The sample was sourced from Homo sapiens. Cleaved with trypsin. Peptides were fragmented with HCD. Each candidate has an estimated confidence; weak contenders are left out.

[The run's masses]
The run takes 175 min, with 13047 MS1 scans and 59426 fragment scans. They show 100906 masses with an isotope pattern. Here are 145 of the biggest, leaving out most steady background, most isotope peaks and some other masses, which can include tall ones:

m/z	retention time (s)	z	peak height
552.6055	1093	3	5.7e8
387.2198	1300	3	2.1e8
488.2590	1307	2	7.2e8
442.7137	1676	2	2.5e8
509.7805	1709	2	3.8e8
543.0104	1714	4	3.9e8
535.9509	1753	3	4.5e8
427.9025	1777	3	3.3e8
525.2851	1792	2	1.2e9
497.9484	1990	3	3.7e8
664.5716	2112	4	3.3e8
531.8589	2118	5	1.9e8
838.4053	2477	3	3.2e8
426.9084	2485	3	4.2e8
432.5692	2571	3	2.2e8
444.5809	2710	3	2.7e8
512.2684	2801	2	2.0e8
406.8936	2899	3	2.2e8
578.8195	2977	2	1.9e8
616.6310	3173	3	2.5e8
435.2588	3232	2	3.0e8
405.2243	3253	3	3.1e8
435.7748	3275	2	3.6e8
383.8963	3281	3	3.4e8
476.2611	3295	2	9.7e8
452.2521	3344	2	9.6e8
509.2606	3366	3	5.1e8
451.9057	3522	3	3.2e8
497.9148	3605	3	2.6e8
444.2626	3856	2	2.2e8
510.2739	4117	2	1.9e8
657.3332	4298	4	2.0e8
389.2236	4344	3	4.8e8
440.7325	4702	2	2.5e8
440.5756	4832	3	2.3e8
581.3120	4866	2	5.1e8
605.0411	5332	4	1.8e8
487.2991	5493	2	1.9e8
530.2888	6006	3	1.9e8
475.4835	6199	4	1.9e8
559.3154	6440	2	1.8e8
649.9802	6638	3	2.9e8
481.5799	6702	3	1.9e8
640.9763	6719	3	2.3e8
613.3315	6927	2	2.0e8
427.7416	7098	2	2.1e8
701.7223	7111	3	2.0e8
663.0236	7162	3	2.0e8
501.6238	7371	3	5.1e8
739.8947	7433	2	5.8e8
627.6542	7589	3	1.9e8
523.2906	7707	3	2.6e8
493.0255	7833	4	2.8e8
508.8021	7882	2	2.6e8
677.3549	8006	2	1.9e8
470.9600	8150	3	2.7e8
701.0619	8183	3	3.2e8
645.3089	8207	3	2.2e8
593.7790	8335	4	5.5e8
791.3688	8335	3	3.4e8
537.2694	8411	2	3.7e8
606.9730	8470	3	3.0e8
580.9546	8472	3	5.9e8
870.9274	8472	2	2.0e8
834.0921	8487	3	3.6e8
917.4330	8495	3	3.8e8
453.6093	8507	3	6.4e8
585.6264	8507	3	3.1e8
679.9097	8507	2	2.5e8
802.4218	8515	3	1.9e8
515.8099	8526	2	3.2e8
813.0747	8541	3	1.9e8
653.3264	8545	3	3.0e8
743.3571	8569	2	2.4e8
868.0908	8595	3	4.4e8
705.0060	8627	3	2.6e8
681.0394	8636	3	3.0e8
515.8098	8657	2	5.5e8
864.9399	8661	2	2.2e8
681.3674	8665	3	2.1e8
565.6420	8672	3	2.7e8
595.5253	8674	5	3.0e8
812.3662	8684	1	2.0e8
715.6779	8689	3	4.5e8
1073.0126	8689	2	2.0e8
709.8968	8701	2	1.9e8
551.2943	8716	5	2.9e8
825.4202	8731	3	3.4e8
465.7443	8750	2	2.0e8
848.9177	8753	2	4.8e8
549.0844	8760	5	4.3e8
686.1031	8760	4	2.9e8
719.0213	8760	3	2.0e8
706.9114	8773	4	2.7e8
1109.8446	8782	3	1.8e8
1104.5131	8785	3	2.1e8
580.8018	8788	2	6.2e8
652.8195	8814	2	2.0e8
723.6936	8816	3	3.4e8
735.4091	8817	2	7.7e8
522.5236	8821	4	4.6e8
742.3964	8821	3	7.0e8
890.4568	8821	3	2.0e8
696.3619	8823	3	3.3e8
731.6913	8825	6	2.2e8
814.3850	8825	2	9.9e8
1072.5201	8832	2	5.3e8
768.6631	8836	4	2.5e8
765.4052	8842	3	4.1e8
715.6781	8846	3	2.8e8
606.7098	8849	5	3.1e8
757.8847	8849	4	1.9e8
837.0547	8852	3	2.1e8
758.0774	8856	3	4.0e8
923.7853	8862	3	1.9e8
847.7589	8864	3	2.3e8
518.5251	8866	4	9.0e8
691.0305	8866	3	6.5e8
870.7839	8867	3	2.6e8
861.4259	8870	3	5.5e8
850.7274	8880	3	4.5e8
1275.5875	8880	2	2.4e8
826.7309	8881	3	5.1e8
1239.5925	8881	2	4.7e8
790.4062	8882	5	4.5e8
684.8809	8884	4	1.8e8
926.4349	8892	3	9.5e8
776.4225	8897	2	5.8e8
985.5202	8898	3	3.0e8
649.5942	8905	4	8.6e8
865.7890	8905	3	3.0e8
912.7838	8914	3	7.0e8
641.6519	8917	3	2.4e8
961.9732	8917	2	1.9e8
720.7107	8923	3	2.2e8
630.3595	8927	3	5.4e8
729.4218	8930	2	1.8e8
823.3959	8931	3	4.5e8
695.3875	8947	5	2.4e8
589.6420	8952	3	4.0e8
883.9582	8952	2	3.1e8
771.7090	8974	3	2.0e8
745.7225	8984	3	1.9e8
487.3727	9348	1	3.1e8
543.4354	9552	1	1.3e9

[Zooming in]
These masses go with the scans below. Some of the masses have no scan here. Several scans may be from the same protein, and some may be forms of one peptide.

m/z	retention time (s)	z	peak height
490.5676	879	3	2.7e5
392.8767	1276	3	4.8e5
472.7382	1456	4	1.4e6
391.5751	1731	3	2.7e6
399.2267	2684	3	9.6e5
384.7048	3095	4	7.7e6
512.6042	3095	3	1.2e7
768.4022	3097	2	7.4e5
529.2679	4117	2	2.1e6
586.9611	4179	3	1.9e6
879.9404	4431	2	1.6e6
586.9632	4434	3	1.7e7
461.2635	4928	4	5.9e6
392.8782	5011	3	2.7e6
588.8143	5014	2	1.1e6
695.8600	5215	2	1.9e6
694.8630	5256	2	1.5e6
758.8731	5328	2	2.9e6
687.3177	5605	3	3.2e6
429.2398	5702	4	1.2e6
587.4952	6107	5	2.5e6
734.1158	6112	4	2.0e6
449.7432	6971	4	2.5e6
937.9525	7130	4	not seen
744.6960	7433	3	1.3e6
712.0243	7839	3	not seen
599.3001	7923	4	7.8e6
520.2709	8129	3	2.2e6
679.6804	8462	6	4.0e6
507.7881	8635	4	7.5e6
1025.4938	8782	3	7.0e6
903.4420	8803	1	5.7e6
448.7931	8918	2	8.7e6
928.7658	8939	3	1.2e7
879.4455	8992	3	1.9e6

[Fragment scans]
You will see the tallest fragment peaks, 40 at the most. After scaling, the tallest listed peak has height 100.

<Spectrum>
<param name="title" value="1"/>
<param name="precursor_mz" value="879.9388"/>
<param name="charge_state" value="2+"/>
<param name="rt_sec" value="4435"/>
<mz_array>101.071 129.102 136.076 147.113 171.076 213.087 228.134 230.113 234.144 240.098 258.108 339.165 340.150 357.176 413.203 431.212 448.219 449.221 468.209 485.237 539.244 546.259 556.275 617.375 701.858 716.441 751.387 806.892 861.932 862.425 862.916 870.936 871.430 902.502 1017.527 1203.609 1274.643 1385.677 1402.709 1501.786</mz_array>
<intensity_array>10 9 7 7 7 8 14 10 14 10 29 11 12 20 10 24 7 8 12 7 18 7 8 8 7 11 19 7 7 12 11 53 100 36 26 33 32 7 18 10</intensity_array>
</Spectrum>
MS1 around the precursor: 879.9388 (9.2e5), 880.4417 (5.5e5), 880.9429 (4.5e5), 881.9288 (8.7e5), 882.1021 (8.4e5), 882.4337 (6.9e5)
Peptide matches:
1. QEVQAWDGEVRQVSK, 99%
Protein: Ubiquitin carboxyl-terminal hydrolase 5 (USP5, P45974)
Peak identities: 147.113 -> y1 +K; 234.144 -> y2 +S; 617.375 -> y5 +RQV; 716.441 -> y6 +V; 902.502 -> y8 +GE; 1017.527 -> y9 +D; 1203.609 -> y10 +W; 1274.643 -> y11 +A; 1402.709 -> y12 +Q; 701.858 -> y12^2+; 1501.786 -> y13 +V; 751.387 -> y13^2+; 258.108 -> b2 +QE; 357.176 -> b3 +V; 485.237 -> b4 +Q; 556.275 -> b5 +A; 806.892 -> b14^2+; 129.102 -> y1-18; 1385.677 -> y12-17; 240.098 -> b2-18; 339.165 -> b3-18; 340.150 -> b3-17; 468.209 -> b4-17; 539.244 -> b5-17; 101.071 -> a1; 230.113 -> a2; 870.936 -> parent-18^2+; 871.430 -> parent-17^2+; 228.134 -> internal VQ

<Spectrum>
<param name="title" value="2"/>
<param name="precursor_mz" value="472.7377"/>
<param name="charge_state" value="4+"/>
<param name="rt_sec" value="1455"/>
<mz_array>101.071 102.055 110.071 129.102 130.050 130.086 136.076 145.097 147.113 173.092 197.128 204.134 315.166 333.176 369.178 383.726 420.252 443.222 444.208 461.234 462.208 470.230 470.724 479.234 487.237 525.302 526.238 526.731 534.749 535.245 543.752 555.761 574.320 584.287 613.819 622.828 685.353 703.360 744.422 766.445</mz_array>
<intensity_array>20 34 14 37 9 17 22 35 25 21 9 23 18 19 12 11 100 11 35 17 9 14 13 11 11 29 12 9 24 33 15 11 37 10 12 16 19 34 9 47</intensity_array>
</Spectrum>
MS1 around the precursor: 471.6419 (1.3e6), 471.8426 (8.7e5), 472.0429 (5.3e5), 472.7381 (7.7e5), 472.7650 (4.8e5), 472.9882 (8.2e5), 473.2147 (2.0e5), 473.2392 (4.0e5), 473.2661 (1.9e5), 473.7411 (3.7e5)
Peptide matches:
1. QKEKEDAQEVELQEGK, 99%
Protein: A-kinase anchor protein 12 (AKAP12, Q02952)
Peak identities: 147.113 -> y1 +K; 204.134 -> y2 +G; 333.176 -> y3 +E; 461.234 -> y4 +Q; 574.320 -> y5 +L; 703.360 -> y6 +E; 479.234 -> b8^2+; 543.752 -> b9^2+ +E; 129.102 -> y1-18; 130.086 -> y1-17; 315.166 -> y3-18; 443.222 -> y4-18; 444.208 -> y4-17; 685.353 -> y6-18; 369.178 -> b3-17; 470.230 -> b8-18^2+; 470.724 -> b8-17^2+; 534.749 -> b9-18^2+; 535.245 -> b9-17^2+; 584.287 -> b10-18^2+; 101.071 -> a1; 102.055 -> imm(E)

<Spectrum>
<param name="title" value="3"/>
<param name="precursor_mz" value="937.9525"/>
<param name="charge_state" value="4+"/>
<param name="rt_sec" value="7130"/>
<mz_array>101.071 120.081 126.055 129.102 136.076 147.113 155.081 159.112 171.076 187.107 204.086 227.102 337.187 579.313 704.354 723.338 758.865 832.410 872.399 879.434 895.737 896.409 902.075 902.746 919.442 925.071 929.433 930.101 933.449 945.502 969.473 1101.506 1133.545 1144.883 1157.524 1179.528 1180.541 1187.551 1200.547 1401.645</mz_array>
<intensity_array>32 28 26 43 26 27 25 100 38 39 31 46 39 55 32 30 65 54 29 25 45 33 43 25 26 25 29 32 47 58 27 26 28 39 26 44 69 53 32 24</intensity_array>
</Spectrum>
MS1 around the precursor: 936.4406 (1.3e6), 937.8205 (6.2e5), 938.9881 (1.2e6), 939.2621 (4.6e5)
Peptide matches:
1. SVQ(deam)EDWQHFPRYRTASQGPQTDSVIQNSENIK isolated at M+2, 20%
2. SVQEDWQ(deam)HFPRYRTASQGPQTDSVIQNSENIK isolated at M+2, 20%
3. SVQEDWQHFPRYRTASQ(deam)GPQTDSVIQNSENIK isolated at M+2, 5%
4. SVQEDWQHFPRYRTASQGPQ(deam)TDSVIQNSENIK isolated at M+2, 5%
5. something unlisted, 50%
Protein: Rho guanine nucleotide exchange factor 12 (ARHGEF12, Q9NZN5), if the peptide is right
Peak identities for the first candidate: 147.113 -> y1 +K; 704.354 -> y6; 832.410 -> y7 +Q; 945.502 -> y8 +I; 879.434 -> y16^2+; 1187.551 -> y30^3+; 187.107 -> b2 +SV; 1200.547 -> b20^2+; 1401.645 -> b24^2+; 129.102 -> y1-18; 159.112 -> a2; 101.071 -> imm(Q); 120.081 -> imm(F); 136.076 -> imm(Y)

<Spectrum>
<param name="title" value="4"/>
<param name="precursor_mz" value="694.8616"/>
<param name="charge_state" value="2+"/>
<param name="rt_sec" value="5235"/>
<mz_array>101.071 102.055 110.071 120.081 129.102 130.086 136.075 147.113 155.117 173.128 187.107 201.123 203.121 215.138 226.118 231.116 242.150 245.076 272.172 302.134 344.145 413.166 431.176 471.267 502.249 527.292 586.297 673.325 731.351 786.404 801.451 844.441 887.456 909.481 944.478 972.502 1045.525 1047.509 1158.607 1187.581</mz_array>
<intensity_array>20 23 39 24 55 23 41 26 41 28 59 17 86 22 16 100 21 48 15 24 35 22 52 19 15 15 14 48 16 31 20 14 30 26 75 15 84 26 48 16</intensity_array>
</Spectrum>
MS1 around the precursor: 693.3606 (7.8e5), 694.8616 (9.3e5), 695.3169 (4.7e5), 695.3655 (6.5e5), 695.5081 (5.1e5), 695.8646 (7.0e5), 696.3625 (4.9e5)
Peptide matches:
1. VMLTGTLSDRQPA, 99%
Protein: 85/88 kDa calcium-independent phospholipase A2 (PLA2G6, O60733)
Peak identities: 187.107 -> y2 +PA; 471.267 -> y4 +RQ; 586.297 -> y5 +D; 673.325 -> y6 +S; 786.404 -> y7 +L; 887.456 -> y8 +T; 944.478 -> y9 +G; 1045.525 -> y10 +T; 1158.607 -> y11 +L; 231.116 -> b2 +VM; 203.121 -> a2; 173.128 -> internal LS-28; 201.123 -> internal LS; 215.138 -> internal LT; 226.118 -> internal QP; 101.071 -> imm(Q)

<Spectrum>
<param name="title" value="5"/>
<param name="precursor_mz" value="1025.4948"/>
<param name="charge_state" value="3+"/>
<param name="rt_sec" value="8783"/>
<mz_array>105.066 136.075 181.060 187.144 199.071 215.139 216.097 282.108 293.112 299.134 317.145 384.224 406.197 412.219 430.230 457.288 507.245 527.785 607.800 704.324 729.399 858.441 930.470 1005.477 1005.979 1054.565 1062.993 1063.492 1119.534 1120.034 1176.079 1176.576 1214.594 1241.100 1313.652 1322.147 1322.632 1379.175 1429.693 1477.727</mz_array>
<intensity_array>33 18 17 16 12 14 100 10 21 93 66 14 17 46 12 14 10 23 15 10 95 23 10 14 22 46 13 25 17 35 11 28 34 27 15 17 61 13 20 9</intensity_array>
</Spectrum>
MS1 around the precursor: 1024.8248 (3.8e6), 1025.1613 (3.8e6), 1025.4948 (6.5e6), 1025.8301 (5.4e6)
Peptide matches:
1. SQTIYEIIDNSQGFYVC(cam)PVEPQNRSK isolated at M+2, 55%
2. SQTIYEIIDN(deam)SQGFYVC(cam)PVEPQNRSK isolated at M+1, 30%
3. SQTIYEIIDNSQ(deam)GFYVC(cam)PVEPQNRSK isolated at M+1, 5%
Protein: Phosphoserine aminotransferase (PSAT1, Q9Y617)
Peak identities for the first candidate: 729.399 -> y6; 858.441 -> y7 +E; 1054.565 -> y9 +PV; 527.785 -> y9^2+; 1214.594 -> y10 +C(cam); 607.800 -> y10^2+; 1313.652 -> y11 +V; 1005.477 -> y17^2+; 1062.993 -> y18^2+ +D; 1119.534 -> y19^2+ +I; 1176.079 -> y20^2+ +I; 216.097 -> b2 +SQ; 317.145 -> b3 +T; 430.230 -> b4 +I; 199.071 -> b2-17; 299.134 -> b3-18; 412.219 -> b4-18; 704.324 -> b6-18; 187.144 -> internal TI-28; 215.139 -> internal TI; 293.112 -> internal YE; 406.197 -> internal IYE; 507.245 -> internal TIYE; 136.075 -> imm(Y); 1005.979 -> y17^2+ isotope; 1063.492 -> y18^2+ isotope; 1120.034 -> y19^2+ isotope; 1176.576 -> y20^2+ isotope

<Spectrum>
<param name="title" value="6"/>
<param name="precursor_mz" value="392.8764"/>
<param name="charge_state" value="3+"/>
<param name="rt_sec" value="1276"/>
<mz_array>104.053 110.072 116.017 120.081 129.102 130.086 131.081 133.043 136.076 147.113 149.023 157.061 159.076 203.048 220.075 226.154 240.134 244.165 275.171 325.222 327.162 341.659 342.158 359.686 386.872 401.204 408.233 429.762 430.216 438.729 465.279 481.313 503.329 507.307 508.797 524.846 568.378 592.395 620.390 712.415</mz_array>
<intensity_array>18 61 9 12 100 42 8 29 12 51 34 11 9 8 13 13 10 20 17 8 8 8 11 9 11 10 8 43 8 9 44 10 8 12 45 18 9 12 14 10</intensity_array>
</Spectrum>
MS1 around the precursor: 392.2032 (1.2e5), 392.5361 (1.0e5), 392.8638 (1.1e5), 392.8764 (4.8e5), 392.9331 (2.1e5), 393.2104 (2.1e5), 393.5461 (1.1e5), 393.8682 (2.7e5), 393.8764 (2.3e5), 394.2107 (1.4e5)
Peptide matches:
1. C(cam)SASNRIIGAK, 99%
Protein: Small ribosomal subunit protein eS21 (RPS21, P63220)
Peak identities: 147.113 -> y1 +K; 275.171 -> y3 +GA; 429.762 -> y8^2+; 465.279 -> y9^2+ +A; 508.797 -> y10^2+ +S; 129.102 -> y1-18; 130.086 -> y1-17; 133.043 -> a1; 220.075 -> a2; 386.872 -> parent-18^3+

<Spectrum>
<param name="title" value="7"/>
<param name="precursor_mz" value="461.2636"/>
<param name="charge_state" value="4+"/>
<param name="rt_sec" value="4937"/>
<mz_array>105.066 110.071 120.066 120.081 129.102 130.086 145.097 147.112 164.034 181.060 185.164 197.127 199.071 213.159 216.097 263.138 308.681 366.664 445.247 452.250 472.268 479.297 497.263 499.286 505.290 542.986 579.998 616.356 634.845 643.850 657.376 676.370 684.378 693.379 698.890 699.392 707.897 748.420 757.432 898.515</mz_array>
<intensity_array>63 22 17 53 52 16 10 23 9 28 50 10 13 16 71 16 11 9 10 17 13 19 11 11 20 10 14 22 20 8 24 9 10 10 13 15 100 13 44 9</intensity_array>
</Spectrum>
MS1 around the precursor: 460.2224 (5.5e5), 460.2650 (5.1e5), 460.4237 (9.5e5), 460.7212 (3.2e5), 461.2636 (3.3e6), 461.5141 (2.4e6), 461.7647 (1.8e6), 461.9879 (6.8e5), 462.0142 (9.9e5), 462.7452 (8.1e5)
Peptide matches:
1. SQIVTNVRNTIHGFKK, 99%
Protein: Heat shock 70 kDa protein 4L (HSPA4L, O95757)
Peak identities: 147.112 -> y1 +K; 479.297 -> y4 +GFK; 616.356 -> y5 +H; 308.681 -> y5^2+; 657.376 -> y11^2+; 707.897 -> y12^2+ +T; 472.268 -> y12^3+; 757.432 -> y13^2+ +V; 505.290 -> y13^3+; 542.986 -> y14^3+ +I; 216.097 -> b2 +SQ; 898.515 -> b8; 129.102 -> y1-18; 130.086 -> y1-17; 698.890 -> y12-18^2+; 699.392 -> y12-17^2+; 748.420 -> y13-18^2+; 199.071 -> b2-17; 185.164 -> internal IV-28; 213.159 -> internal IV; 110.071 -> imm(H); 120.081 -> imm(F)

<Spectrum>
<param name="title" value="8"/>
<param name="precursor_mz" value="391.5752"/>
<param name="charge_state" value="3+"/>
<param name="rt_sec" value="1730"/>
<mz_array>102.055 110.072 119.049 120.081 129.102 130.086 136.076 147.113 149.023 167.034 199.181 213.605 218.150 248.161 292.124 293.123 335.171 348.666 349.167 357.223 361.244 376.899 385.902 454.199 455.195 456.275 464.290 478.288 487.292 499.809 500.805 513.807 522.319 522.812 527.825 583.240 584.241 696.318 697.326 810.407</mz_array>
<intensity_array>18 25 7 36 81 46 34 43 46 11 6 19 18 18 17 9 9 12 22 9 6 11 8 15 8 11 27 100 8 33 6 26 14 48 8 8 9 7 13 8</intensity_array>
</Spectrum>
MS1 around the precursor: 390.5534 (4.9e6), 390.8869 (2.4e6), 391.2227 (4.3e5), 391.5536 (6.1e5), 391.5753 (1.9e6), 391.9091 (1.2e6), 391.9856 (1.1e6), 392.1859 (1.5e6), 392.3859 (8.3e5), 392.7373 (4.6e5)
Peptide matches:
1. TSRVLRLEAK, 90%
Protein: Prolyl endopeptidase-like (PREPL, Q4J6C6)
Peak identities: 147.113 -> y1 +K; 218.150 -> y2 +A; 357.223 -> b6^2+; 478.288 -> b8^2+ +LE; 513.807 -> b9^2+ +A; 129.102 -> y1-18; 130.086 -> y1-17; 527.825 -> y9-17^2+; 385.902 -> parent-17^3+; 102.055 -> imm(E)

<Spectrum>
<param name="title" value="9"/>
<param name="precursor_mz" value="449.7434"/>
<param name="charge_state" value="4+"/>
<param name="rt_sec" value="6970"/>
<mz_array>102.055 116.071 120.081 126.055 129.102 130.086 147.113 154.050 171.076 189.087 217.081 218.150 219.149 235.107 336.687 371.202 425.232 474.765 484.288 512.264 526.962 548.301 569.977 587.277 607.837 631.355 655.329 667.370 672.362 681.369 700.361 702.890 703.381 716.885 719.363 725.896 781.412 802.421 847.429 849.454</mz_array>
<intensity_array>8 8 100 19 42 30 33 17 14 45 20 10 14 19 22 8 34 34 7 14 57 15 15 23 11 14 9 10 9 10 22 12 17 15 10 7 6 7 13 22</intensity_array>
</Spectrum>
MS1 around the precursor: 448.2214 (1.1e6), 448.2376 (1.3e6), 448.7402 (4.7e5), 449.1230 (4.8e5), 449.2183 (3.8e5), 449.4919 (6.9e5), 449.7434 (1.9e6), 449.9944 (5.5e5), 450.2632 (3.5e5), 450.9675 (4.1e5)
Peptide matches:
1. SEVRDLFVAERQFAK isolated at M+1, 99%
Protein: Rho guanine nucleotide exchange factor 12 (ARHGEF12, Q9NZN5)
Peak identities: 147.113 -> y1 +K; 218.150 -> y2 +A; 849.454 -> y7; 425.232 -> y7^2+; 474.765 -> y8^2+ +V; 548.301 -> y9^2+ +F; 526.962 -> y13^3+; 569.977 -> y14^3+ +E; 217.081 -> b2 +SE; 587.277 -> b5 +VRD; 700.361 -> b6 +L; 847.429 -> b7 +F; 129.102 -> y1-18; 130.086 -> y1-17; 189.087 -> a2; 672.362 -> a6; 371.202 -> internal VRD; 484.288 -> internal VRDL; 102.055 -> imm(E); 120.081 -> imm(F)

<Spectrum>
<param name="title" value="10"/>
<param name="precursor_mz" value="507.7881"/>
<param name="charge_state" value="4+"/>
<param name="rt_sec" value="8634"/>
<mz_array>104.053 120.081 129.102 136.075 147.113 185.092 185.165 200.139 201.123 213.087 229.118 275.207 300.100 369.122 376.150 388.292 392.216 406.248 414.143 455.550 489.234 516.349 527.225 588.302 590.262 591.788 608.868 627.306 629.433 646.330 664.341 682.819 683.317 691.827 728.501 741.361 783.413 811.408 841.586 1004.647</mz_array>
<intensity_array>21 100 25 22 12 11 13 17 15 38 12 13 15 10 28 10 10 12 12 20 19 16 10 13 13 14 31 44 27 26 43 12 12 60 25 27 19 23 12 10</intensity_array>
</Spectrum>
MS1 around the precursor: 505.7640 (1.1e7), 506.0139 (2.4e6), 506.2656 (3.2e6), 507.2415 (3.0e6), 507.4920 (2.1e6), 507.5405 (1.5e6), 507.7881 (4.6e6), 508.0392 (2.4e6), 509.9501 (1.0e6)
Peptide matches:
1. TTRFASFPDYLVIQIKK isolated at M+1, 99%
Protein: Ubiquitin carboxyl-terminal hydrolase 5 (USP5, P45974)
Peak identities: 147.113 -> y1 +K; 275.207 -> y2 +K; 388.292 -> y3 +I; 516.349 -> y4 +Q; 629.433 -> y5 +I; 728.501 -> y6 +V; 841.586 -> y7 +L; 1004.647 -> y8 +Y; 608.868 -> y10^2+ +PD; 406.248 -> y10^3+; 664.341 -> b6; 811.408 -> b7 +F; 129.102 -> y1-18; 185.092 -> b2-18; 646.330 -> b6-18; 783.413 -> a7; 213.087 -> internal PD; 376.150 -> internal PDY; 489.234 -> internal PDYL; 588.302 -> internal PDYLV; 120.081 -> imm(F); 136.075 -> imm(Y)

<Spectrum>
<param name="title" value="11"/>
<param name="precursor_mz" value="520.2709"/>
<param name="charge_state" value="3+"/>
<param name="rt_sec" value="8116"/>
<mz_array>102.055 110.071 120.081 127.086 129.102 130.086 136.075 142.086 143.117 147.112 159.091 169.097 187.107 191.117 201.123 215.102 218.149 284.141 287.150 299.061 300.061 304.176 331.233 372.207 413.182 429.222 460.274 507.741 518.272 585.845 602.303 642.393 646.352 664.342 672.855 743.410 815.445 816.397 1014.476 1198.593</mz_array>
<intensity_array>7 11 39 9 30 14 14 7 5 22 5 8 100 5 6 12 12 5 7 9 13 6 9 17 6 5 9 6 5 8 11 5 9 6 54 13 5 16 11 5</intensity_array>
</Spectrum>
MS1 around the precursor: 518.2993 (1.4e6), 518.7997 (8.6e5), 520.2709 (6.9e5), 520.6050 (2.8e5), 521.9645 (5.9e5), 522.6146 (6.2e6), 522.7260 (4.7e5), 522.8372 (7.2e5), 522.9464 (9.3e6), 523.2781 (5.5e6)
Peptide matches:
1. DVFRPSNPWELAK, 99%
Protein: 85/88 kDa calcium-independent phospholipase A2 (PLA2G6, O60733)
Peak identities: 147.112 -> y1 +K; 218.149 -> y2 +A; 331.233 -> y3 +L; 460.274 -> y4 +E; 646.352 -> y5 +W; 743.410 -> y6 +P; 372.207 -> y6^2+; 672.855 -> y11^2+; 215.102 -> b2 +DV; 518.272 -> b4 +FR; 816.397 -> b7 +PSN; 129.102 -> y1-18; 130.086 -> y1-17; 201.123 -> y2-17; 664.342 -> y11-17^2+; 187.107 -> a2; 284.141 -> internal PW; 304.176 -> internal FR; 413.182 -> internal PWE; 102.055 -> imm(E); 120.081 -> imm(F); 159.091 -> imm(W)

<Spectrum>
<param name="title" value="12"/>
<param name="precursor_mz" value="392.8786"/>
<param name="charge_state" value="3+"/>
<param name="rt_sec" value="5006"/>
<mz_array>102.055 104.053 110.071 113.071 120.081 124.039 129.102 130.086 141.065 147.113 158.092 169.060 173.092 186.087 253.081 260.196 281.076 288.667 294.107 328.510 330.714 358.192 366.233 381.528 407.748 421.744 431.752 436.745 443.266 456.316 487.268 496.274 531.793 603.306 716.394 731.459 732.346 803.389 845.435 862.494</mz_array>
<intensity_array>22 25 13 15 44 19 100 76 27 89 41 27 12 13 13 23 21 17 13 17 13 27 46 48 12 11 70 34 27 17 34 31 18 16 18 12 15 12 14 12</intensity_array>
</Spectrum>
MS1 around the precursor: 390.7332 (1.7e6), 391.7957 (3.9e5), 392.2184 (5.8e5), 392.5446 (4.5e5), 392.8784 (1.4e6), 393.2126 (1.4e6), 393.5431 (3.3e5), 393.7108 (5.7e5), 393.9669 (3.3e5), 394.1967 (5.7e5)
Peptide matches:
1. NAEMARMLLK, 99%
Protein: 85/88 kDa calcium-independent phospholipase A2 (PLA2G6, O60733)
Peak identities: 147.113 -> y1 +K; 260.196 -> y2 +L; 330.714 -> y5^2+ +RML; 731.459 -> y6 +A; 366.233 -> y6^2+; 862.494 -> y7 +M; 431.752 -> y7^2+; 496.274 -> y8^2+ +E; 531.793 -> y9^2+ +A; 186.087 -> b2 +NA; 129.102 -> y1-18; 130.086 -> y1-17; 487.268 -> y8-18^2+; 169.060 -> b2-17; 158.092 -> a2; 102.055 -> imm(E); 104.053 -> imm(M)

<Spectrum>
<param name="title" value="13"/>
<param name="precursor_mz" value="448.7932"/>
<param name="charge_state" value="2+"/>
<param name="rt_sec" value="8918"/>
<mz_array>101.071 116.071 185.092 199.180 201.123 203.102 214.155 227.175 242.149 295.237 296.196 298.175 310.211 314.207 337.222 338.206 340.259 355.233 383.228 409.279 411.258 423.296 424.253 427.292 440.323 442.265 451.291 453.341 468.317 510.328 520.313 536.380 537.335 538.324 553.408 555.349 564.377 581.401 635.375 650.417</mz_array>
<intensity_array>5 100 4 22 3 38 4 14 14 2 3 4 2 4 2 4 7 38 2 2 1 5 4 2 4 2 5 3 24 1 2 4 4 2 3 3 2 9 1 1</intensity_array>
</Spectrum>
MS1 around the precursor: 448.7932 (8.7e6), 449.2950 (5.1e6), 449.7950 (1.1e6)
Peptide matches:
1. LIQLLLSP, 99%
Protein: 85/88 kDa calcium-independent phospholipase A2 (PLA2G6, O60733)
Peak identities: 116.071 -> y1 +P; 203.102 -> y2 +S; 227.175 -> b2 +LI; 355.233 -> b3 +Q; 468.317 -> b4 +L; 581.401 -> b5 +L; 185.092 -> y2-18; 298.175 -> y3-18; 411.258 -> y4-18; 337.222 -> b3-18; 338.206 -> b3-17; 451.291 -> b4-17; 564.377 -> b5-17; 199.180 -> a2; 440.323 -> a4; 553.408 -> a5; 201.123 -> internal LS; 214.155 -> internal IQ-28; 242.149 -> internal IQ; 296.196 -> internal LLS-18; 314.207 -> internal LLS; 340.259 -> internal LLL; 427.292 -> internal LLLS; 101.071 -> imm(Q)

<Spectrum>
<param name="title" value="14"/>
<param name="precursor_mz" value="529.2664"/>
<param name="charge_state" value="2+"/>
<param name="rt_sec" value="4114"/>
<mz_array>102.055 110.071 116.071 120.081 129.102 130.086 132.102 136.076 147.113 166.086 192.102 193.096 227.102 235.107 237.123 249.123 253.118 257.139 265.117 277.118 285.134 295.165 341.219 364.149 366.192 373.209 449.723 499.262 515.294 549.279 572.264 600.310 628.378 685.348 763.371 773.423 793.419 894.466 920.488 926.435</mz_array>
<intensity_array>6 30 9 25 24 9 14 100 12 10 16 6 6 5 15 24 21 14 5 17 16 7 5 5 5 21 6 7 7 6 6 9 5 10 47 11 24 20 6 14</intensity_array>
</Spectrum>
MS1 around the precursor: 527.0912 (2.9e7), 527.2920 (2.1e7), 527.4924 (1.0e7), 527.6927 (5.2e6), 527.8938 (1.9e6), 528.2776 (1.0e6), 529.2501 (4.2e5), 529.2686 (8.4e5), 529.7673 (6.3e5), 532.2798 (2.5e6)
Peptide matches:
1. YTQRVDYI, 98%
Protein: Ubiquitin carboxyl-terminal hydrolase 5 (USP5, P45974)
Peak identities: 132.102 -> y1 +I; 295.165 -> y2 +Y; 793.419 -> y6; 894.466 -> y7 +T; 265.117 -> b2 +YT; 549.279 -> b4 +QR; 763.371 -> b6 +VD; 926.435 -> b7 +Y; 237.123 -> a2; 499.262 -> internal QRVD; 136.076 -> imm(Y)

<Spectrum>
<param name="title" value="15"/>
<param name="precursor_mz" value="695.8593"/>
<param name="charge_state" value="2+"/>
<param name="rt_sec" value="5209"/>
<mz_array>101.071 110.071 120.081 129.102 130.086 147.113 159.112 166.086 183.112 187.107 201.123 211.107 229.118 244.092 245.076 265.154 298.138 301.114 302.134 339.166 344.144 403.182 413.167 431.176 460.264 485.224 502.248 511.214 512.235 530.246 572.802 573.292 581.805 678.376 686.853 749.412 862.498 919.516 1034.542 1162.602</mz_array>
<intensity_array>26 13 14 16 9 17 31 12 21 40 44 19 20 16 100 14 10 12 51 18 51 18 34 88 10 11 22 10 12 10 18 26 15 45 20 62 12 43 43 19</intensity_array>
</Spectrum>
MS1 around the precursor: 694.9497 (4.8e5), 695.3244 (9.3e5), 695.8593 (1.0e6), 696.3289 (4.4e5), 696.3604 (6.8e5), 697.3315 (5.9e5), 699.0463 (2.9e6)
Peptide matches:
1. EVQDGIAPRMFK, 99%
Protein: Ubiquitin carboxyl-terminal hydrolase 5 (USP5, P45974)
Peak identities: 147.113 -> y1 +K; 678.376 -> y5; 749.412 -> y6 +A; 862.498 -> y7 +I; 919.516 -> y8 +G; 460.264 -> y8^2+; 1034.542 -> y9 +D; 1162.602 -> y10 +Q; 581.805 -> y10^2+; 229.118 -> b2 +EV; 129.102 -> y1-18; 130.086 -> y1-17; 572.802 -> y10-18^2+; 573.292 -> y10-17^2+; 211.107 -> b2-18; 339.166 -> b3-18; 511.214 -> b5-18; 201.123 -> a2; 686.853 -> parent-18^2+; 244.092 -> internal QD; 301.114 -> internal QDG; 101.071 -> imm(Q); 120.081 -> imm(F)

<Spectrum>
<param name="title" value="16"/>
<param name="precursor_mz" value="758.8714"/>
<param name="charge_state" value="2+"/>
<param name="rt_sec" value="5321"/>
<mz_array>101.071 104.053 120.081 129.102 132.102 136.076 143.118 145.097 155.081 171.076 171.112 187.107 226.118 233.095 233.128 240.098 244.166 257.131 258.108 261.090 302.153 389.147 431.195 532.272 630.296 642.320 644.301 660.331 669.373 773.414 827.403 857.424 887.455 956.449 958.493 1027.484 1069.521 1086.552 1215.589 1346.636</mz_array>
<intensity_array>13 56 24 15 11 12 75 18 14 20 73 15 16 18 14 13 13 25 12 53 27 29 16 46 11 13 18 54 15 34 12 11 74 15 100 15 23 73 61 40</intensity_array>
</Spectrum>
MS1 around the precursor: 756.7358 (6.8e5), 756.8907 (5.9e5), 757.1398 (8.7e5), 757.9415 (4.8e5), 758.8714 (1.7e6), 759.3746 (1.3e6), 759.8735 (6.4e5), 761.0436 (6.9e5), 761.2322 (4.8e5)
Peptide matches:
1. AVMEQANLQREDI, 99%
Protein: Heat shock 70 kDa protein 4L (HSPA4L, O95757)
Peak identities: 132.102 -> y1 +I; 532.272 -> y4 +RED; 660.331 -> y5 +Q; 773.414 -> y6 +L; 887.455 -> y7 +N; 958.493 -> y8 +A; 1086.552 -> y9 +Q; 1215.589 -> y10 +E; 1346.636 -> y11 +M; 171.112 -> b2 +AV; 302.153 -> b3 +M; 431.195 -> b4 +E; 630.296 -> b6 +QA; 857.424 -> b8 +NL; 642.320 -> y5-18; 1069.521 -> y9-17; 143.118 -> a2; 233.095 -> internal ME-28; 240.098 -> internal EQ-18; 258.108 -> internal EQ; 261.090 -> internal ME; 389.147 -> internal MEQ; 101.071 -> imm(Q); 104.053 -> imm(M)

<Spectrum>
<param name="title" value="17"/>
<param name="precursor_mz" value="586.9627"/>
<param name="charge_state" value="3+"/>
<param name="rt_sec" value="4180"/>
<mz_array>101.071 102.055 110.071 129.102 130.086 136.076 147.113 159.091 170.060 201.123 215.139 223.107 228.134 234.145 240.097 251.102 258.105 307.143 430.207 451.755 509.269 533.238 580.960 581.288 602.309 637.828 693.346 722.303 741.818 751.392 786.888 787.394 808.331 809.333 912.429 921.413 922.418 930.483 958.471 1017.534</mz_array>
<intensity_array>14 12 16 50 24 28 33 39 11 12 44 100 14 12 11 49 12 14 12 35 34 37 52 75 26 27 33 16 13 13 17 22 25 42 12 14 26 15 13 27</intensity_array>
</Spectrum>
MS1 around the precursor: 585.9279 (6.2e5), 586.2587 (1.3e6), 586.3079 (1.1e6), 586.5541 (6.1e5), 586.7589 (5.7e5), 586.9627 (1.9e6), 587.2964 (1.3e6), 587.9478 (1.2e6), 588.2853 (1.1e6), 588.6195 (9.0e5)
Same neutral mass as scan 1, at another charge, but 4 min earlier. Recurring here: scan 1's b2, y1, y2, y9 and y13^2+.
Peptide matches:
1. QEVQAWDGEVRQVSK, 99%
Protein: Ubiquitin carboxyl-terminal hydrolase 5 (USP5, P45974)
Peak identities: 147.113 -> y1 +K; 234.145 -> y2 +S; 451.755 -> y8^2+; 1017.534 -> y9 +D; 509.269 -> y9^2+; 602.309 -> y10^2+ +W; 637.828 -> y11^2+ +A; 751.392 -> y13^2+ +VQ; 258.105 -> b2 +QE; 129.102 -> y1-18; 130.086 -> y1-17; 693.346 -> y12-17^2+; 240.097 -> b2-18; 101.071 -> a1; 580.960 -> parent-18^3+; 581.288 -> parent-17^3+; 228.134 -> internal VQ; 102.055 -> imm(E); 159.091 -> imm(W)

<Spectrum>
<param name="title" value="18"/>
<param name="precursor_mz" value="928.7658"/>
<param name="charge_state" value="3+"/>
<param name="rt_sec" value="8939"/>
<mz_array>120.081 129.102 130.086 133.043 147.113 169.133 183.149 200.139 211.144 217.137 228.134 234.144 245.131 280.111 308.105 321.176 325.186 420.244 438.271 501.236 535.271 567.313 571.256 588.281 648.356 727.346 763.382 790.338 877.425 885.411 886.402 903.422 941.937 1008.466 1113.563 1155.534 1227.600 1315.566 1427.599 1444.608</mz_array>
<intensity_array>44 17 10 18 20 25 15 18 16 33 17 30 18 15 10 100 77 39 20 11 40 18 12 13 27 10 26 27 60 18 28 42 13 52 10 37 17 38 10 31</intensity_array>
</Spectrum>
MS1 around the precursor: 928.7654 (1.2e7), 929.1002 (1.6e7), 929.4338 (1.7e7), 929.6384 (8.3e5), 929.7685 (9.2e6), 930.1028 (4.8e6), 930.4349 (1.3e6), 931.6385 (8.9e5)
Peptide matches:
1. LMSANASDLPLNIEC(cam)FMNDLDVSSK, 99%
Protein: Heat shock 70 kDa protein 4L (HSPA4L, O95757)
Peak identities: 147.113 -> y1 +K; 234.144 -> y2 +S; 321.176 -> y3 +S; 420.244 -> y4 +V; 535.271 -> y5 +D; 648.356 -> y6 +L; 763.382 -> y7 +D; 877.425 -> y8 +N; 1008.466 -> y9 +M; 1155.534 -> y10 +F; 1315.566 -> y11 +C(cam); 1444.608 -> y12 +E; 245.131 -> b2 +LM; 588.281 -> b6; 790.338 -> b8 +SD; 903.422 -> b9 +L; 1113.563 -> b11 +PL; 1227.600 -> b12 +N; 129.102 -> y1-18; 130.086 -> y1-17; 571.256 -> b6-17; 885.411 -> b9-18; 886.402 -> b9-17; 217.137 -> a2; 183.149 -> internal LP-28; 200.139 -> internal LN-28; 211.144 -> internal LP; 228.134 -> internal LN; 280.111 -> internal C(cam)F-28; 308.105 -> internal C(cam)F; 325.186 -> internal PLN; 438.271 -> internal LPLN; 567.313 -> internal PLNIE; 727.346 -> internal PLNIEC(cam); 120.081 -> imm(F); 133.043 -> imm(C(cam))

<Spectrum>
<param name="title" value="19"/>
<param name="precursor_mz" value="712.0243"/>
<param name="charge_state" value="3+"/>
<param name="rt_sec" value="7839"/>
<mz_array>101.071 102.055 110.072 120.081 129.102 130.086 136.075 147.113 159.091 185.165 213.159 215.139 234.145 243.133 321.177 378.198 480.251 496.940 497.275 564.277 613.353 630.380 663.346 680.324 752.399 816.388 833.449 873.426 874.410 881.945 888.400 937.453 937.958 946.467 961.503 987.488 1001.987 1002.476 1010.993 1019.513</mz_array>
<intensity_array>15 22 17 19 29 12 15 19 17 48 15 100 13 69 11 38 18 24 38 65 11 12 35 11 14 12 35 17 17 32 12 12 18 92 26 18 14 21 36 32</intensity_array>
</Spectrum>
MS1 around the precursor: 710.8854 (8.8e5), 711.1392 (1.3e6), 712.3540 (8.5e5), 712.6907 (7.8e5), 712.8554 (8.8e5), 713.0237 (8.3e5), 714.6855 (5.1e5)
Peptide matches:
1. LEEC(cam)VRSIQADGLVWGSSK, 99%
Protein: Elongation factor 1-beta (EEF1B2, P24534)
Peak identities: 147.113 -> y1 +K; 234.145 -> y2 +S; 321.177 -> y3 +S; 378.198 -> y4 +G; 564.277 -> y5 +W; 663.346 -> y6 +V; 833.449 -> y8 +GL; 1019.513 -> y10 +AD; 752.399 -> y14^2+; 881.945 -> y16^2+ +C(cam)V; 946.467 -> y17^2+ +E; 1010.993 -> y18^2+ +E; 243.133 -> b2 +LE; 874.410 -> b7; 987.488 -> b8 +I; 129.102 -> y1-18; 130.086 -> y1-17; 873.426 -> y16-17^2+; 937.958 -> y17-17^2+; 1001.987 -> y18-18^2+; 215.139 -> a2; 185.165 -> internal LV-28; 213.159 -> internal LV; 101.071 -> imm(Q); 102.055 -> imm(E); 159.091 -> imm(W)

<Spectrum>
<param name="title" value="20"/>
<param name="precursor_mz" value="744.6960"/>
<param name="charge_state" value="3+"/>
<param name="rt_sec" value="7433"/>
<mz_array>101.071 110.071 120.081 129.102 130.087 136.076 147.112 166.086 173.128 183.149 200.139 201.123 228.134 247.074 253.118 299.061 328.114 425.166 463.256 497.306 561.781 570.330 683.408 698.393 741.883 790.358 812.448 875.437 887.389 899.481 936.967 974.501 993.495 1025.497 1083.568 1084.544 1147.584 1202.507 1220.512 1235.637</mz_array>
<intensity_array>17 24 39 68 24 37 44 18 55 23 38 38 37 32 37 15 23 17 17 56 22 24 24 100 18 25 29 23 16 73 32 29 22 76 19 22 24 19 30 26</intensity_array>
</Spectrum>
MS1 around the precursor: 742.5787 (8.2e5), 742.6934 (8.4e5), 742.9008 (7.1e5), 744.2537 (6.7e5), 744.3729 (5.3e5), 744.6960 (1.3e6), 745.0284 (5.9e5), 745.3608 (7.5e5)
Peptide matches:
1. MDISEGRSAADSISESVPVGPK, 90%
Protein: Ubiquitin carboxyl-terminal hydrolase 5 (USP5, P45974)
Peak identities: 147.112 -> y1 +K; 497.306 -> y5; 683.408 -> y7 +SV; 812.448 -> y8 +E; 899.481 -> y9 +S; 936.967 -> y19^2+; 247.074 -> b2 +MD; 1220.512 -> b12; 129.102 -> y1-18; 130.087 -> y1-17; 1202.507 -> b12-18

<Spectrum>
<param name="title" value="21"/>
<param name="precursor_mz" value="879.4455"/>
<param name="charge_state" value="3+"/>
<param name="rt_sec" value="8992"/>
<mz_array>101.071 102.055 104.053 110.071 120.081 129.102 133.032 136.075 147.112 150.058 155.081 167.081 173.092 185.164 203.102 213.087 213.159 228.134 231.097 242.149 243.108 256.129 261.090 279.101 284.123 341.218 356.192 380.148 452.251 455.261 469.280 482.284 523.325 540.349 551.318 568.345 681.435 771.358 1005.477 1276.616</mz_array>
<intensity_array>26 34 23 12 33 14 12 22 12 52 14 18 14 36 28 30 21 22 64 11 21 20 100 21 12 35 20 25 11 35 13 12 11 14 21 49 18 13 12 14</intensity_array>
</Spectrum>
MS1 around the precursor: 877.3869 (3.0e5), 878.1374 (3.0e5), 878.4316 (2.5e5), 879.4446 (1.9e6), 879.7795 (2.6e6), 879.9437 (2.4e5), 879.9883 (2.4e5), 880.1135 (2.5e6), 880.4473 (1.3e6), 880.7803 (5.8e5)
Peptide matches:
1. LVQNIIQTAVDQFVRTEETATEM, 90%
Protein: A-kinase anchor protein 12 (AKAP12, Q02952)
Peak identities: 150.058 -> y1 +M; 279.101 -> y2 +E; 380.148 -> y3 +T; 213.159 -> b2 +LV; 341.218 -> b3 +Q; 455.261 -> b4 +N; 568.345 -> b5 +I; 681.435 -> b6 +I; 261.090 -> y2-18; 551.318 -> b5-17; 185.164 -> a2; 540.349 -> a5; 155.081 -> internal TA-18; 173.092 -> internal TA; 203.102 -> internal TE-28; 213.087 -> internal TE-18; 228.134 -> internal VQ; 231.097 -> internal TE; 242.149 -> internal IQ; 243.108 -> internal QN; 356.192 -> internal QNI; 101.071 -> imm(Q); 102.055 -> imm(E); 104.053 -> imm(M); 120.081 -> imm(F)

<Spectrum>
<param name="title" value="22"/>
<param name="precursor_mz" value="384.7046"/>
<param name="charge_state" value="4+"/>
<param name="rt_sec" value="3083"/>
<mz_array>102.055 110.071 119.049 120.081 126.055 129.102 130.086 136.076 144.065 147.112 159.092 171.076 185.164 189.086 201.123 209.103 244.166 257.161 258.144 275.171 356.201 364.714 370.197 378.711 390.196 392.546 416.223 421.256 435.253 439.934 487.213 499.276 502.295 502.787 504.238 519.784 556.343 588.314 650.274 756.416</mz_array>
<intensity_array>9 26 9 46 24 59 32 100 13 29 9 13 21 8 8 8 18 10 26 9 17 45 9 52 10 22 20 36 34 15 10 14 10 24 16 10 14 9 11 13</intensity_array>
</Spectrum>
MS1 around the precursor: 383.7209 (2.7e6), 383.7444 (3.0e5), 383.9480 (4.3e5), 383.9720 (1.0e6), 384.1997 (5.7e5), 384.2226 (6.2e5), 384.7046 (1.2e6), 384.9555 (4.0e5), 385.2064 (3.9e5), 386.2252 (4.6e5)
Peptide matches:
1. KEGRWVIYNDQK, 99%
Protein: Ubiquitin carboxyl-terminal hydrolase 5 (USP5, P45974)
Peak identities: 147.112 -> y1 +K; 275.171 -> y2 +Q; 390.196 -> y3 +D; 504.238 -> y4 +N; 258.144 -> b2 +KE; 756.416 -> b6; 378.711 -> b6^2+; 435.253 -> b7^2+ +I; 129.102 -> y1-18; 130.086 -> y1-17; 257.161 -> y2-18; 487.213 -> y4-17; 650.274 -> y5-17; 370.197 -> b6-17^2+; 499.276 -> internal GRWV; 102.055 -> imm(E); 136.076 -> imm(Y); 159.092 -> imm(W)

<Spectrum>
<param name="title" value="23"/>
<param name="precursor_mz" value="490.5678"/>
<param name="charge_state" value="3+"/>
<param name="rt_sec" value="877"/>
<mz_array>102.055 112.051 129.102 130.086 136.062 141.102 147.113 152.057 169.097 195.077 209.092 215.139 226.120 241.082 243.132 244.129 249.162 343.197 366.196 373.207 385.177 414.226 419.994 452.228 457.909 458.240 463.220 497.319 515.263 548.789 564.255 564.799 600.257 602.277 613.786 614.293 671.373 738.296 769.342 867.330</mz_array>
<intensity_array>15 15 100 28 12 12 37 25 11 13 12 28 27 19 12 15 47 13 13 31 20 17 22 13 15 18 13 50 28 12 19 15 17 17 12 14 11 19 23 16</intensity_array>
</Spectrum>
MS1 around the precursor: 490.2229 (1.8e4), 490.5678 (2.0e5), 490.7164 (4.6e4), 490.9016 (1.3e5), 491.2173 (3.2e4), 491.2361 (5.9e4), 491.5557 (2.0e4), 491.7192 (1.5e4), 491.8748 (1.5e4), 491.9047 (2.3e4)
Peptide matches:
1. EEDPATGTGDPPRK, 75%
2. something unlisted, 25%
Protein: Ubiquitin carboxyl-terminal hydrolase 5 (USP5, P45974), if the peptide is right
Peak identities: 147.113 -> y1 +K; 497.319 -> y4 +PPR; 249.162 -> y4^2+; 414.226 -> y8^2+; 548.789 -> y11^2+ +PAT; 366.196 -> y11^3+; 129.102 -> y1-18; 130.086 -> y1-17; 241.082 -> b2-18; 102.055 -> a1

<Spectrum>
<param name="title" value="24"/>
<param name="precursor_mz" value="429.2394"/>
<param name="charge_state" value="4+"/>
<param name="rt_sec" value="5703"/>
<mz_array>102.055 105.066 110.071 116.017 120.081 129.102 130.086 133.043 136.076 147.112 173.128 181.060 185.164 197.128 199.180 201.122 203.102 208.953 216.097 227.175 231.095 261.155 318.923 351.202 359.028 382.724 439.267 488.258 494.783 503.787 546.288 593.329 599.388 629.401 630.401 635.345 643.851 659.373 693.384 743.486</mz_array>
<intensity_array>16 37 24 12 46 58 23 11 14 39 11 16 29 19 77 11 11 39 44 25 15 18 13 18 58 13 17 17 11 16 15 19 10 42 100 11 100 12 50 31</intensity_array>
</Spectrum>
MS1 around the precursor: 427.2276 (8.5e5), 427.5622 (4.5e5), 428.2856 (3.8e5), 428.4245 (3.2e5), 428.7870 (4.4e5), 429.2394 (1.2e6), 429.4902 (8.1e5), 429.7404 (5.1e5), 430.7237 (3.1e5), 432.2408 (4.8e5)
Against scan 7, the neutral mass is about 128.10 Da lighter. Shared peaks include scan 7's b2 and y1. Shifted by that mass, divided by the ion's charge: that scan's y4 to 351.202 (y3 here), y5 to 488.258 (y4 here), y11^2+ to 593.329 (y10^2+ here), y12^2+ to 643.851 (y11^2+ here), y13^2+ to 693.384 (y12^2+ here).
Peptide matches:
1. SQIVTNVRNTIHGFK, 99%
Protein: Heat shock 70 kDa protein 4L (HSPA4L, O95757)
Peak identities: 147.112 -> y1 +K; 351.202 -> y3 +GF; 488.258 -> y4 +H; 201.122 -> y5^3+ +I; 593.329 -> y10^2+; 643.851 -> y11^2+ +T; 693.384 -> y12^2+ +V; 216.097 -> b2 +SQ; 129.102 -> y1-18; 130.086 -> y1-17; 110.071 -> imm(H); 120.081 -> imm(F)

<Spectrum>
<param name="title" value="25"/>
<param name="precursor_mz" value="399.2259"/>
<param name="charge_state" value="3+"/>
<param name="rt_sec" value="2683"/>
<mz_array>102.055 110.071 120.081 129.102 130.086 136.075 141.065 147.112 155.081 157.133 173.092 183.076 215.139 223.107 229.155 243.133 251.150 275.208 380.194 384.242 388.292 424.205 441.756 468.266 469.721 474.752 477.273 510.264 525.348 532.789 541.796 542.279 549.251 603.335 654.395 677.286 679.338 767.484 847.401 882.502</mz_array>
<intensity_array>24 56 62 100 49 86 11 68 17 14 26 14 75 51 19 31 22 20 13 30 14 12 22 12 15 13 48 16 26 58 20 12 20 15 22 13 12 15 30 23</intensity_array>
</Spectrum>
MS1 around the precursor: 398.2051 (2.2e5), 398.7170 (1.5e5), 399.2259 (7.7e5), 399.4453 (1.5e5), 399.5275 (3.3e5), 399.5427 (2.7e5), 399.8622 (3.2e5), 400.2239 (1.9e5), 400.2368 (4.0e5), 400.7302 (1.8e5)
Peptide matches:
1. IEADLEHLKK, 99%
Protein: Rho guanine nucleotide exchange factor 12 (ARHGEF12, Q9NZN5)
Peak identities: 147.112 -> y1 +K; 275.208 -> y2 +K; 388.292 -> y3 +L; 525.348 -> y4 +H; 654.395 -> y5 +E; 767.484 -> y6 +L; 384.242 -> y6^2+; 882.502 -> y7 +D; 441.756 -> y7^2+; 477.273 -> y8^2+ +A; 541.796 -> y9^2+ +E; 243.133 -> b2 +IE; 542.279 -> b5 +ADL; 129.102 -> y1-18; 130.086 -> y1-17; 468.266 -> y8-18^2+; 532.789 -> y9-18^2+; 215.139 -> a2; 251.150 -> internal HL; 380.194 -> internal LEH; 102.055 -> imm(E); 110.071 -> imm(H)

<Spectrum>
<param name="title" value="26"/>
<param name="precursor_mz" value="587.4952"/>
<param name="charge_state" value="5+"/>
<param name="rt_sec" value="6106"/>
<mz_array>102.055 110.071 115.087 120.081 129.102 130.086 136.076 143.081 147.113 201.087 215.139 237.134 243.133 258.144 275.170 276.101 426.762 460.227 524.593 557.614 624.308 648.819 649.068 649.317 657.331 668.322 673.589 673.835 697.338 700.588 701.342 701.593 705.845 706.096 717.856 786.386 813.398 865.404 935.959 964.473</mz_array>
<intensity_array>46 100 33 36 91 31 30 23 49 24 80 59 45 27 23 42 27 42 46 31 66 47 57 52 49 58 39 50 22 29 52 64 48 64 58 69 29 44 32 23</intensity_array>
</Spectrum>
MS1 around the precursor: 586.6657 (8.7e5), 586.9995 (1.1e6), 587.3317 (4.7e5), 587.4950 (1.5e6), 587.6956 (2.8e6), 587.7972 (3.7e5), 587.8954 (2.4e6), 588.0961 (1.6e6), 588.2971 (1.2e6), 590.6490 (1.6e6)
Peptide matches:
1. IEVHQEEVVAEVHVSTVEERTEEQK, 90%
Protein: A-kinase anchor protein 12 (AKAP12, Q02952)
Peak identities: 147.113 -> y1 +K; 275.170 -> y2 +Q; 460.227 -> y7^2+; 668.322 -> y11^2+; 717.856 -> y12^2+ +V; 786.386 -> y13^2+ +H; 524.593 -> y13^3+; 557.614 -> y14^3+ +V; 935.959 -> y16^2+ +AE; 624.308 -> y16^3+; 657.331 -> y17^3+ +V; 243.133 -> b2 +IE; 865.404 -> b7; 964.473 -> b8 +V; 129.102 -> y1-18; 130.086 -> y1-17; 258.144 -> y2-17; 215.139 -> a2; 201.087 -> internal AE; 237.134 -> internal VH; 102.055 -> imm(E); 110.071 -> imm(H)

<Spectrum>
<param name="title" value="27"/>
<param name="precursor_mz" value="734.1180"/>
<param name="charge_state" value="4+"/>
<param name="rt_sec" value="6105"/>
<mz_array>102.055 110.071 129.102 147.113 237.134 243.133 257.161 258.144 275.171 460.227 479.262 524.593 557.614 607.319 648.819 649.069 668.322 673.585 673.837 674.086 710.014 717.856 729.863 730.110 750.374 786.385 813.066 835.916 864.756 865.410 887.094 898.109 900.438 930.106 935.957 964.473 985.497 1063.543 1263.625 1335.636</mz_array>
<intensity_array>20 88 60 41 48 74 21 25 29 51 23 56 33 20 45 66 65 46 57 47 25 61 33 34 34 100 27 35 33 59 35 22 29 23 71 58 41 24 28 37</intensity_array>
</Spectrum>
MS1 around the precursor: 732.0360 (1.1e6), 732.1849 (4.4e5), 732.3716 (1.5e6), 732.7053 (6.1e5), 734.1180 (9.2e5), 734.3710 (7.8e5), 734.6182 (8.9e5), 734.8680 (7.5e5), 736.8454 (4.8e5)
The same neutral mass as scan 26, at another charge and at about the same time. The peaks in common include that scan's y2, y7^2+, y11^2+, y12^2+, y13^2+, y13^3+, y14^3+ and y16^2+.
Peptide matches:
1. IEVHQEEVVAEVHVSTVEERTEEQK, 99%
Protein: A-kinase anchor protein 12 (AKAP12, Q02952)
Peak identities: 147.113 -> y1 +K; 275.171 -> y2 +Q; 460.227 -> y7^2+; 1335.636 -> y11; 668.322 -> y11^2+; 717.856 -> y12^2+ +V; 786.385 -> y13^2+ +H; 524.593 -> y13^3+; 835.916 -> y14^2+ +V; 557.614 -> y14^3+; 900.438 -> y15^2+ +E; 935.957 -> y16^2+ +A; 985.497 -> y17^2+ +V; 864.756 -> y22^3+; 648.819 -> y22^4+; 673.585 -> y23^4+ +V; 243.133 -> b2 +IE; 479.262 -> b4 +VH; 607.319 -> b5 +Q; 865.410 -> b7 +EE; 964.473 -> b8 +V; 1063.543 -> b9 +V; 1263.625 -> b11 +AE; 750.374 -> b13^2+ +VH; 887.094 -> b23^3+; 129.102 -> y1-18; 257.161 -> y2-18; 258.144 -> y2-17; 729.863 -> parent-17^4+; 237.134 -> internal VH; 102.055 -> imm(E); 110.071 -> imm(H); 649.069 -> y22^4+ isotope; 673.837 -> y23^4+ isotope; 674.086 -> y23^4+ 2nd isotope; 730.110 -> parent-17^4+ isotope

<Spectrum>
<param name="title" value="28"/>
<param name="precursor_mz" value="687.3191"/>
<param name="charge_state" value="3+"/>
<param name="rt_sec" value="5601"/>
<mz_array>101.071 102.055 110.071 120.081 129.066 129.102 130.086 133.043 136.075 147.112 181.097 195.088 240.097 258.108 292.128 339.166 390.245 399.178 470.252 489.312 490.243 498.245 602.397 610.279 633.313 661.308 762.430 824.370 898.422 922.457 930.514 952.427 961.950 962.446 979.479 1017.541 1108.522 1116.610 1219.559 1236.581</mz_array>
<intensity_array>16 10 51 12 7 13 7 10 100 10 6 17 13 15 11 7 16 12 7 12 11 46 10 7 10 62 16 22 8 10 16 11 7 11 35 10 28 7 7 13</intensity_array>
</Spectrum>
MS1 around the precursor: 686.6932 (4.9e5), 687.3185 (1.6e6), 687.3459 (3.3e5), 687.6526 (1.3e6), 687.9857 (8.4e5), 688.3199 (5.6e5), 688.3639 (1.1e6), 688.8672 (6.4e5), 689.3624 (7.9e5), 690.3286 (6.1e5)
Peptide matches:
1. HGGFVYYQEGC(cam)C(cam)LVRSK, 99%
Protein: Prolyl endopeptidase-like (PREPL, Q4J6C6)
Peak identities: 147.112 -> y1 +K; 390.245 -> y3 +RS; 489.312 -> y4 +V; 602.397 -> y5 +L; 762.430 -> y6 +C(cam); 922.457 -> y7 +C(cam); 979.479 -> y8 +G; 490.243 -> y8^2+; 1108.522 -> y9 +E; 1236.581 -> y10 +Q; 961.950 -> y16^2+; 195.088 -> b2 +HG; 399.178 -> b4 +GF; 498.245 -> b5 +V; 661.308 -> b6 +Y; 824.370 -> b7 +Y; 952.427 -> b8 +Q; 129.102 -> y1-18; 130.086 -> y1-17; 962.446 -> y8-17; 1219.559 -> y10-17; 610.279 -> y10-17^2+; 470.252 -> a5; 633.313 -> a6; 240.097 -> internal QE-18; 258.108 -> internal QE; 292.128 -> internal YQ; 101.071 -> imm(Q); 102.055 -> imm(E); 110.071 -> imm(H); 120.081 -> imm(F); 133.043 -> imm(C(cam)); 136.075 -> imm(Y)

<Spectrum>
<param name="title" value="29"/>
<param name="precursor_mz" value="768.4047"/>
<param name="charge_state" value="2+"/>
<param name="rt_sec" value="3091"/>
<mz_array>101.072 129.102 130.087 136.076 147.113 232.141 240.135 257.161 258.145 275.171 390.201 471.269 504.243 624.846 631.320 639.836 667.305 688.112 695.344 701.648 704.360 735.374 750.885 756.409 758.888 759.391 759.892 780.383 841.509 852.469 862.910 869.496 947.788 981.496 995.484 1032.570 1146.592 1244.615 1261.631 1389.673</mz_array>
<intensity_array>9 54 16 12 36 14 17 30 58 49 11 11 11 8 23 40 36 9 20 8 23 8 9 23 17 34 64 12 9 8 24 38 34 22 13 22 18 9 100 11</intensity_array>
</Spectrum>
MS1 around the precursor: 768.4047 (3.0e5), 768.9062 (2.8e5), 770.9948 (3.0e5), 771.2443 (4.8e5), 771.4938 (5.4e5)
Same neutral mass as scan 22, in a different charge state and at about the same time. The peaks in common include scan 22's b2, b6, y1, y2, y3 and y4.
Peptide matches:
1. KEGRWVIYNDQK, 90%
Protein: Ubiquitin carboxyl-terminal hydrolase 5 (USP5, P45974)
Peak identities: 147.113 -> y1 +K; 275.171 -> y2 +Q; 390.201 -> y3 +D; 504.243 -> y4 +N; 667.305 -> y5 +Y; 780.383 -> y6 +I; 639.836 -> y10^2+; 704.360 -> y11^2+ +E; 258.145 -> b2 +KE; 471.269 -> b4 +GR; 756.409 -> b6 +WV; 869.496 -> b7 +I; 1032.570 -> b8 +Y; 1146.592 -> b9 +N; 1261.631 -> b10 +D; 631.320 -> b10^2+; 1389.673 -> b11 +Q; 695.344 -> b11^2+; 129.102 -> y1-18; 130.087 -> y1-17; 257.161 -> y2-18; 240.135 -> b2-18; 852.469 -> b7-17; 1244.615 -> b10-17; 841.509 -> a7; 759.391 -> parent-18^2+; 759.892 -> parent-17^2+; 101.072 -> imm(Q); 136.076 -> imm(Y)

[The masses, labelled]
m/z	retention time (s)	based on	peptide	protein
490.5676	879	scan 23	EEDPATGTGDPPRK (uncertain)	USP5, if the peptide is right
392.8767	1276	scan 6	C(cam)SASNRIIGAK	RPS21
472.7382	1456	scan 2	QKEKEDAQEVELQEGK	AKAP12
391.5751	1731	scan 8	TSRVLRLEAK	PREPL
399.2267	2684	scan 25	IEADLEHLKK	ARHGEF12
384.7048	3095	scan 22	KEGRWVIYNDQK	USP5
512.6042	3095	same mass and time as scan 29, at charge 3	KEGRWVIYNDQK	USP5
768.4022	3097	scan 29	KEGRWVIYNDQK	USP5
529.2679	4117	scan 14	YTQRVDYI	USP5
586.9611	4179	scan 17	QEVQAWDGEVRQVSK	USP5
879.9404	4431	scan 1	QEVQAWDGEVRQVSK	USP5
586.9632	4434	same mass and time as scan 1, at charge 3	QEVQAWDGEVRQVSK	USP5
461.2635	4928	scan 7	SQIVTNVRNTIHGFKK	HSPA4L
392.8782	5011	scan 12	NAEMARMLLK	PLA2G6
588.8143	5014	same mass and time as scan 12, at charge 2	NAEMARMLLK	PLA2G6
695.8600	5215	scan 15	EVQDGIAPRMFK	USP5
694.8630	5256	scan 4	VMLTGTLSDRQPA	PLA2G6
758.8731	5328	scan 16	AVMEQANLQREDI	HSPA4L
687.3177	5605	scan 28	HGGFVYYQEGC(cam)C(cam)LVRSK	PREPL
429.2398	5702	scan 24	SQIVTNVRNTIHGFK	HSPA4L
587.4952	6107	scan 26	IEVHQEEVVAEVHVSTVEERTEEQK	AKAP12
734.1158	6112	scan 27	IEVHQEEVVAEVHVSTVEERTEEQK	AKAP12
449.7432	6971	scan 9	SEVRDLFVAERQFAK isolated at M+1	ARHGEF12
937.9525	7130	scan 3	SVQ(deam)EDWQHFPRYRTASQGPQTDSVIQNSENIK isolated at M+2 (only a guess)	ARHGEF12, if the peptide is right
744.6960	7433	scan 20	MDISEGRSAADSISESVPVGPK	USP5
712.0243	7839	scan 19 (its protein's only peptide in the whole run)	LEEC(cam)VRSIQADGLVWGSSK	EEF1B2 (rests on one peptide)
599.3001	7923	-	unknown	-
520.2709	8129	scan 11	DVFRPSNPWELAK	PLA2G6
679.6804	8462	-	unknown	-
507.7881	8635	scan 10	TTRFASFPDYLVIQIKK isolated at M+1	USP5
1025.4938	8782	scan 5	SQTIYEIIDNSQGFYVC(cam)PVEPQNRSK isolated at M+2 (uncertain)	PSAT1
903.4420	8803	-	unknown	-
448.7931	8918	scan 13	LIQLLLSP	PLA2G6
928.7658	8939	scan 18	LMSANASDLPLNIEC(cam)FMNDLDVSSK	HSPA4L
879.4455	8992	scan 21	LVQNIIQTAVDQFVRTEETATEM	AKAP12

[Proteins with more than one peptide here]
- Scans 1, 10, 14, 15, 17, 20, 22 and 29: 6 peptides of Ubiquitin carboxyl-terminal hydrolase 5 (USP5, P45974). These scans cover residues 164-178, 407-418, 479-486, 559-575, 772-793 and 825-836 of its 858 residues. Scan 23 may belong here too.
- Scans 2, 21, 26 and 27: 3 peptides of A-kinase anchor protein 12 (AKAP12, Q02952). These scans cover residues 408-432, 1549-1571 and 1735-1750 of its 1782 residues.
- Scans 4, 11, 12 and 13: 4 peptides of 85/88 kDa calcium-independent phospholipase A2 (PLA2G6, O60733). These scans cover residues 296-305, 582-594, 707-719 and 799-806 of its 806 residues.
- Scans 7, 16, 18 and 24: 4 peptides of Heat shock 70 kDa protein 4L (HSPA4L, O95757). These scans cover residues 54-69, 276-300 and 323-335 of its 839 residues.
- Scans 8 and 28: 2 peptides of Prolyl endopeptidase-like (PREPL, Q4J6C6). These scans cover residues 117-133 and 440-449 of its 727 residues.
- Scans 9 and 25: 2 peptides of Rho guanine nucleotide exchange factor 12 (ARHGEF12, Q9NZN5). These scans cover residues 1203-1217 and 1510-1519 of its 1544 residues. Scan 3 may belong here too.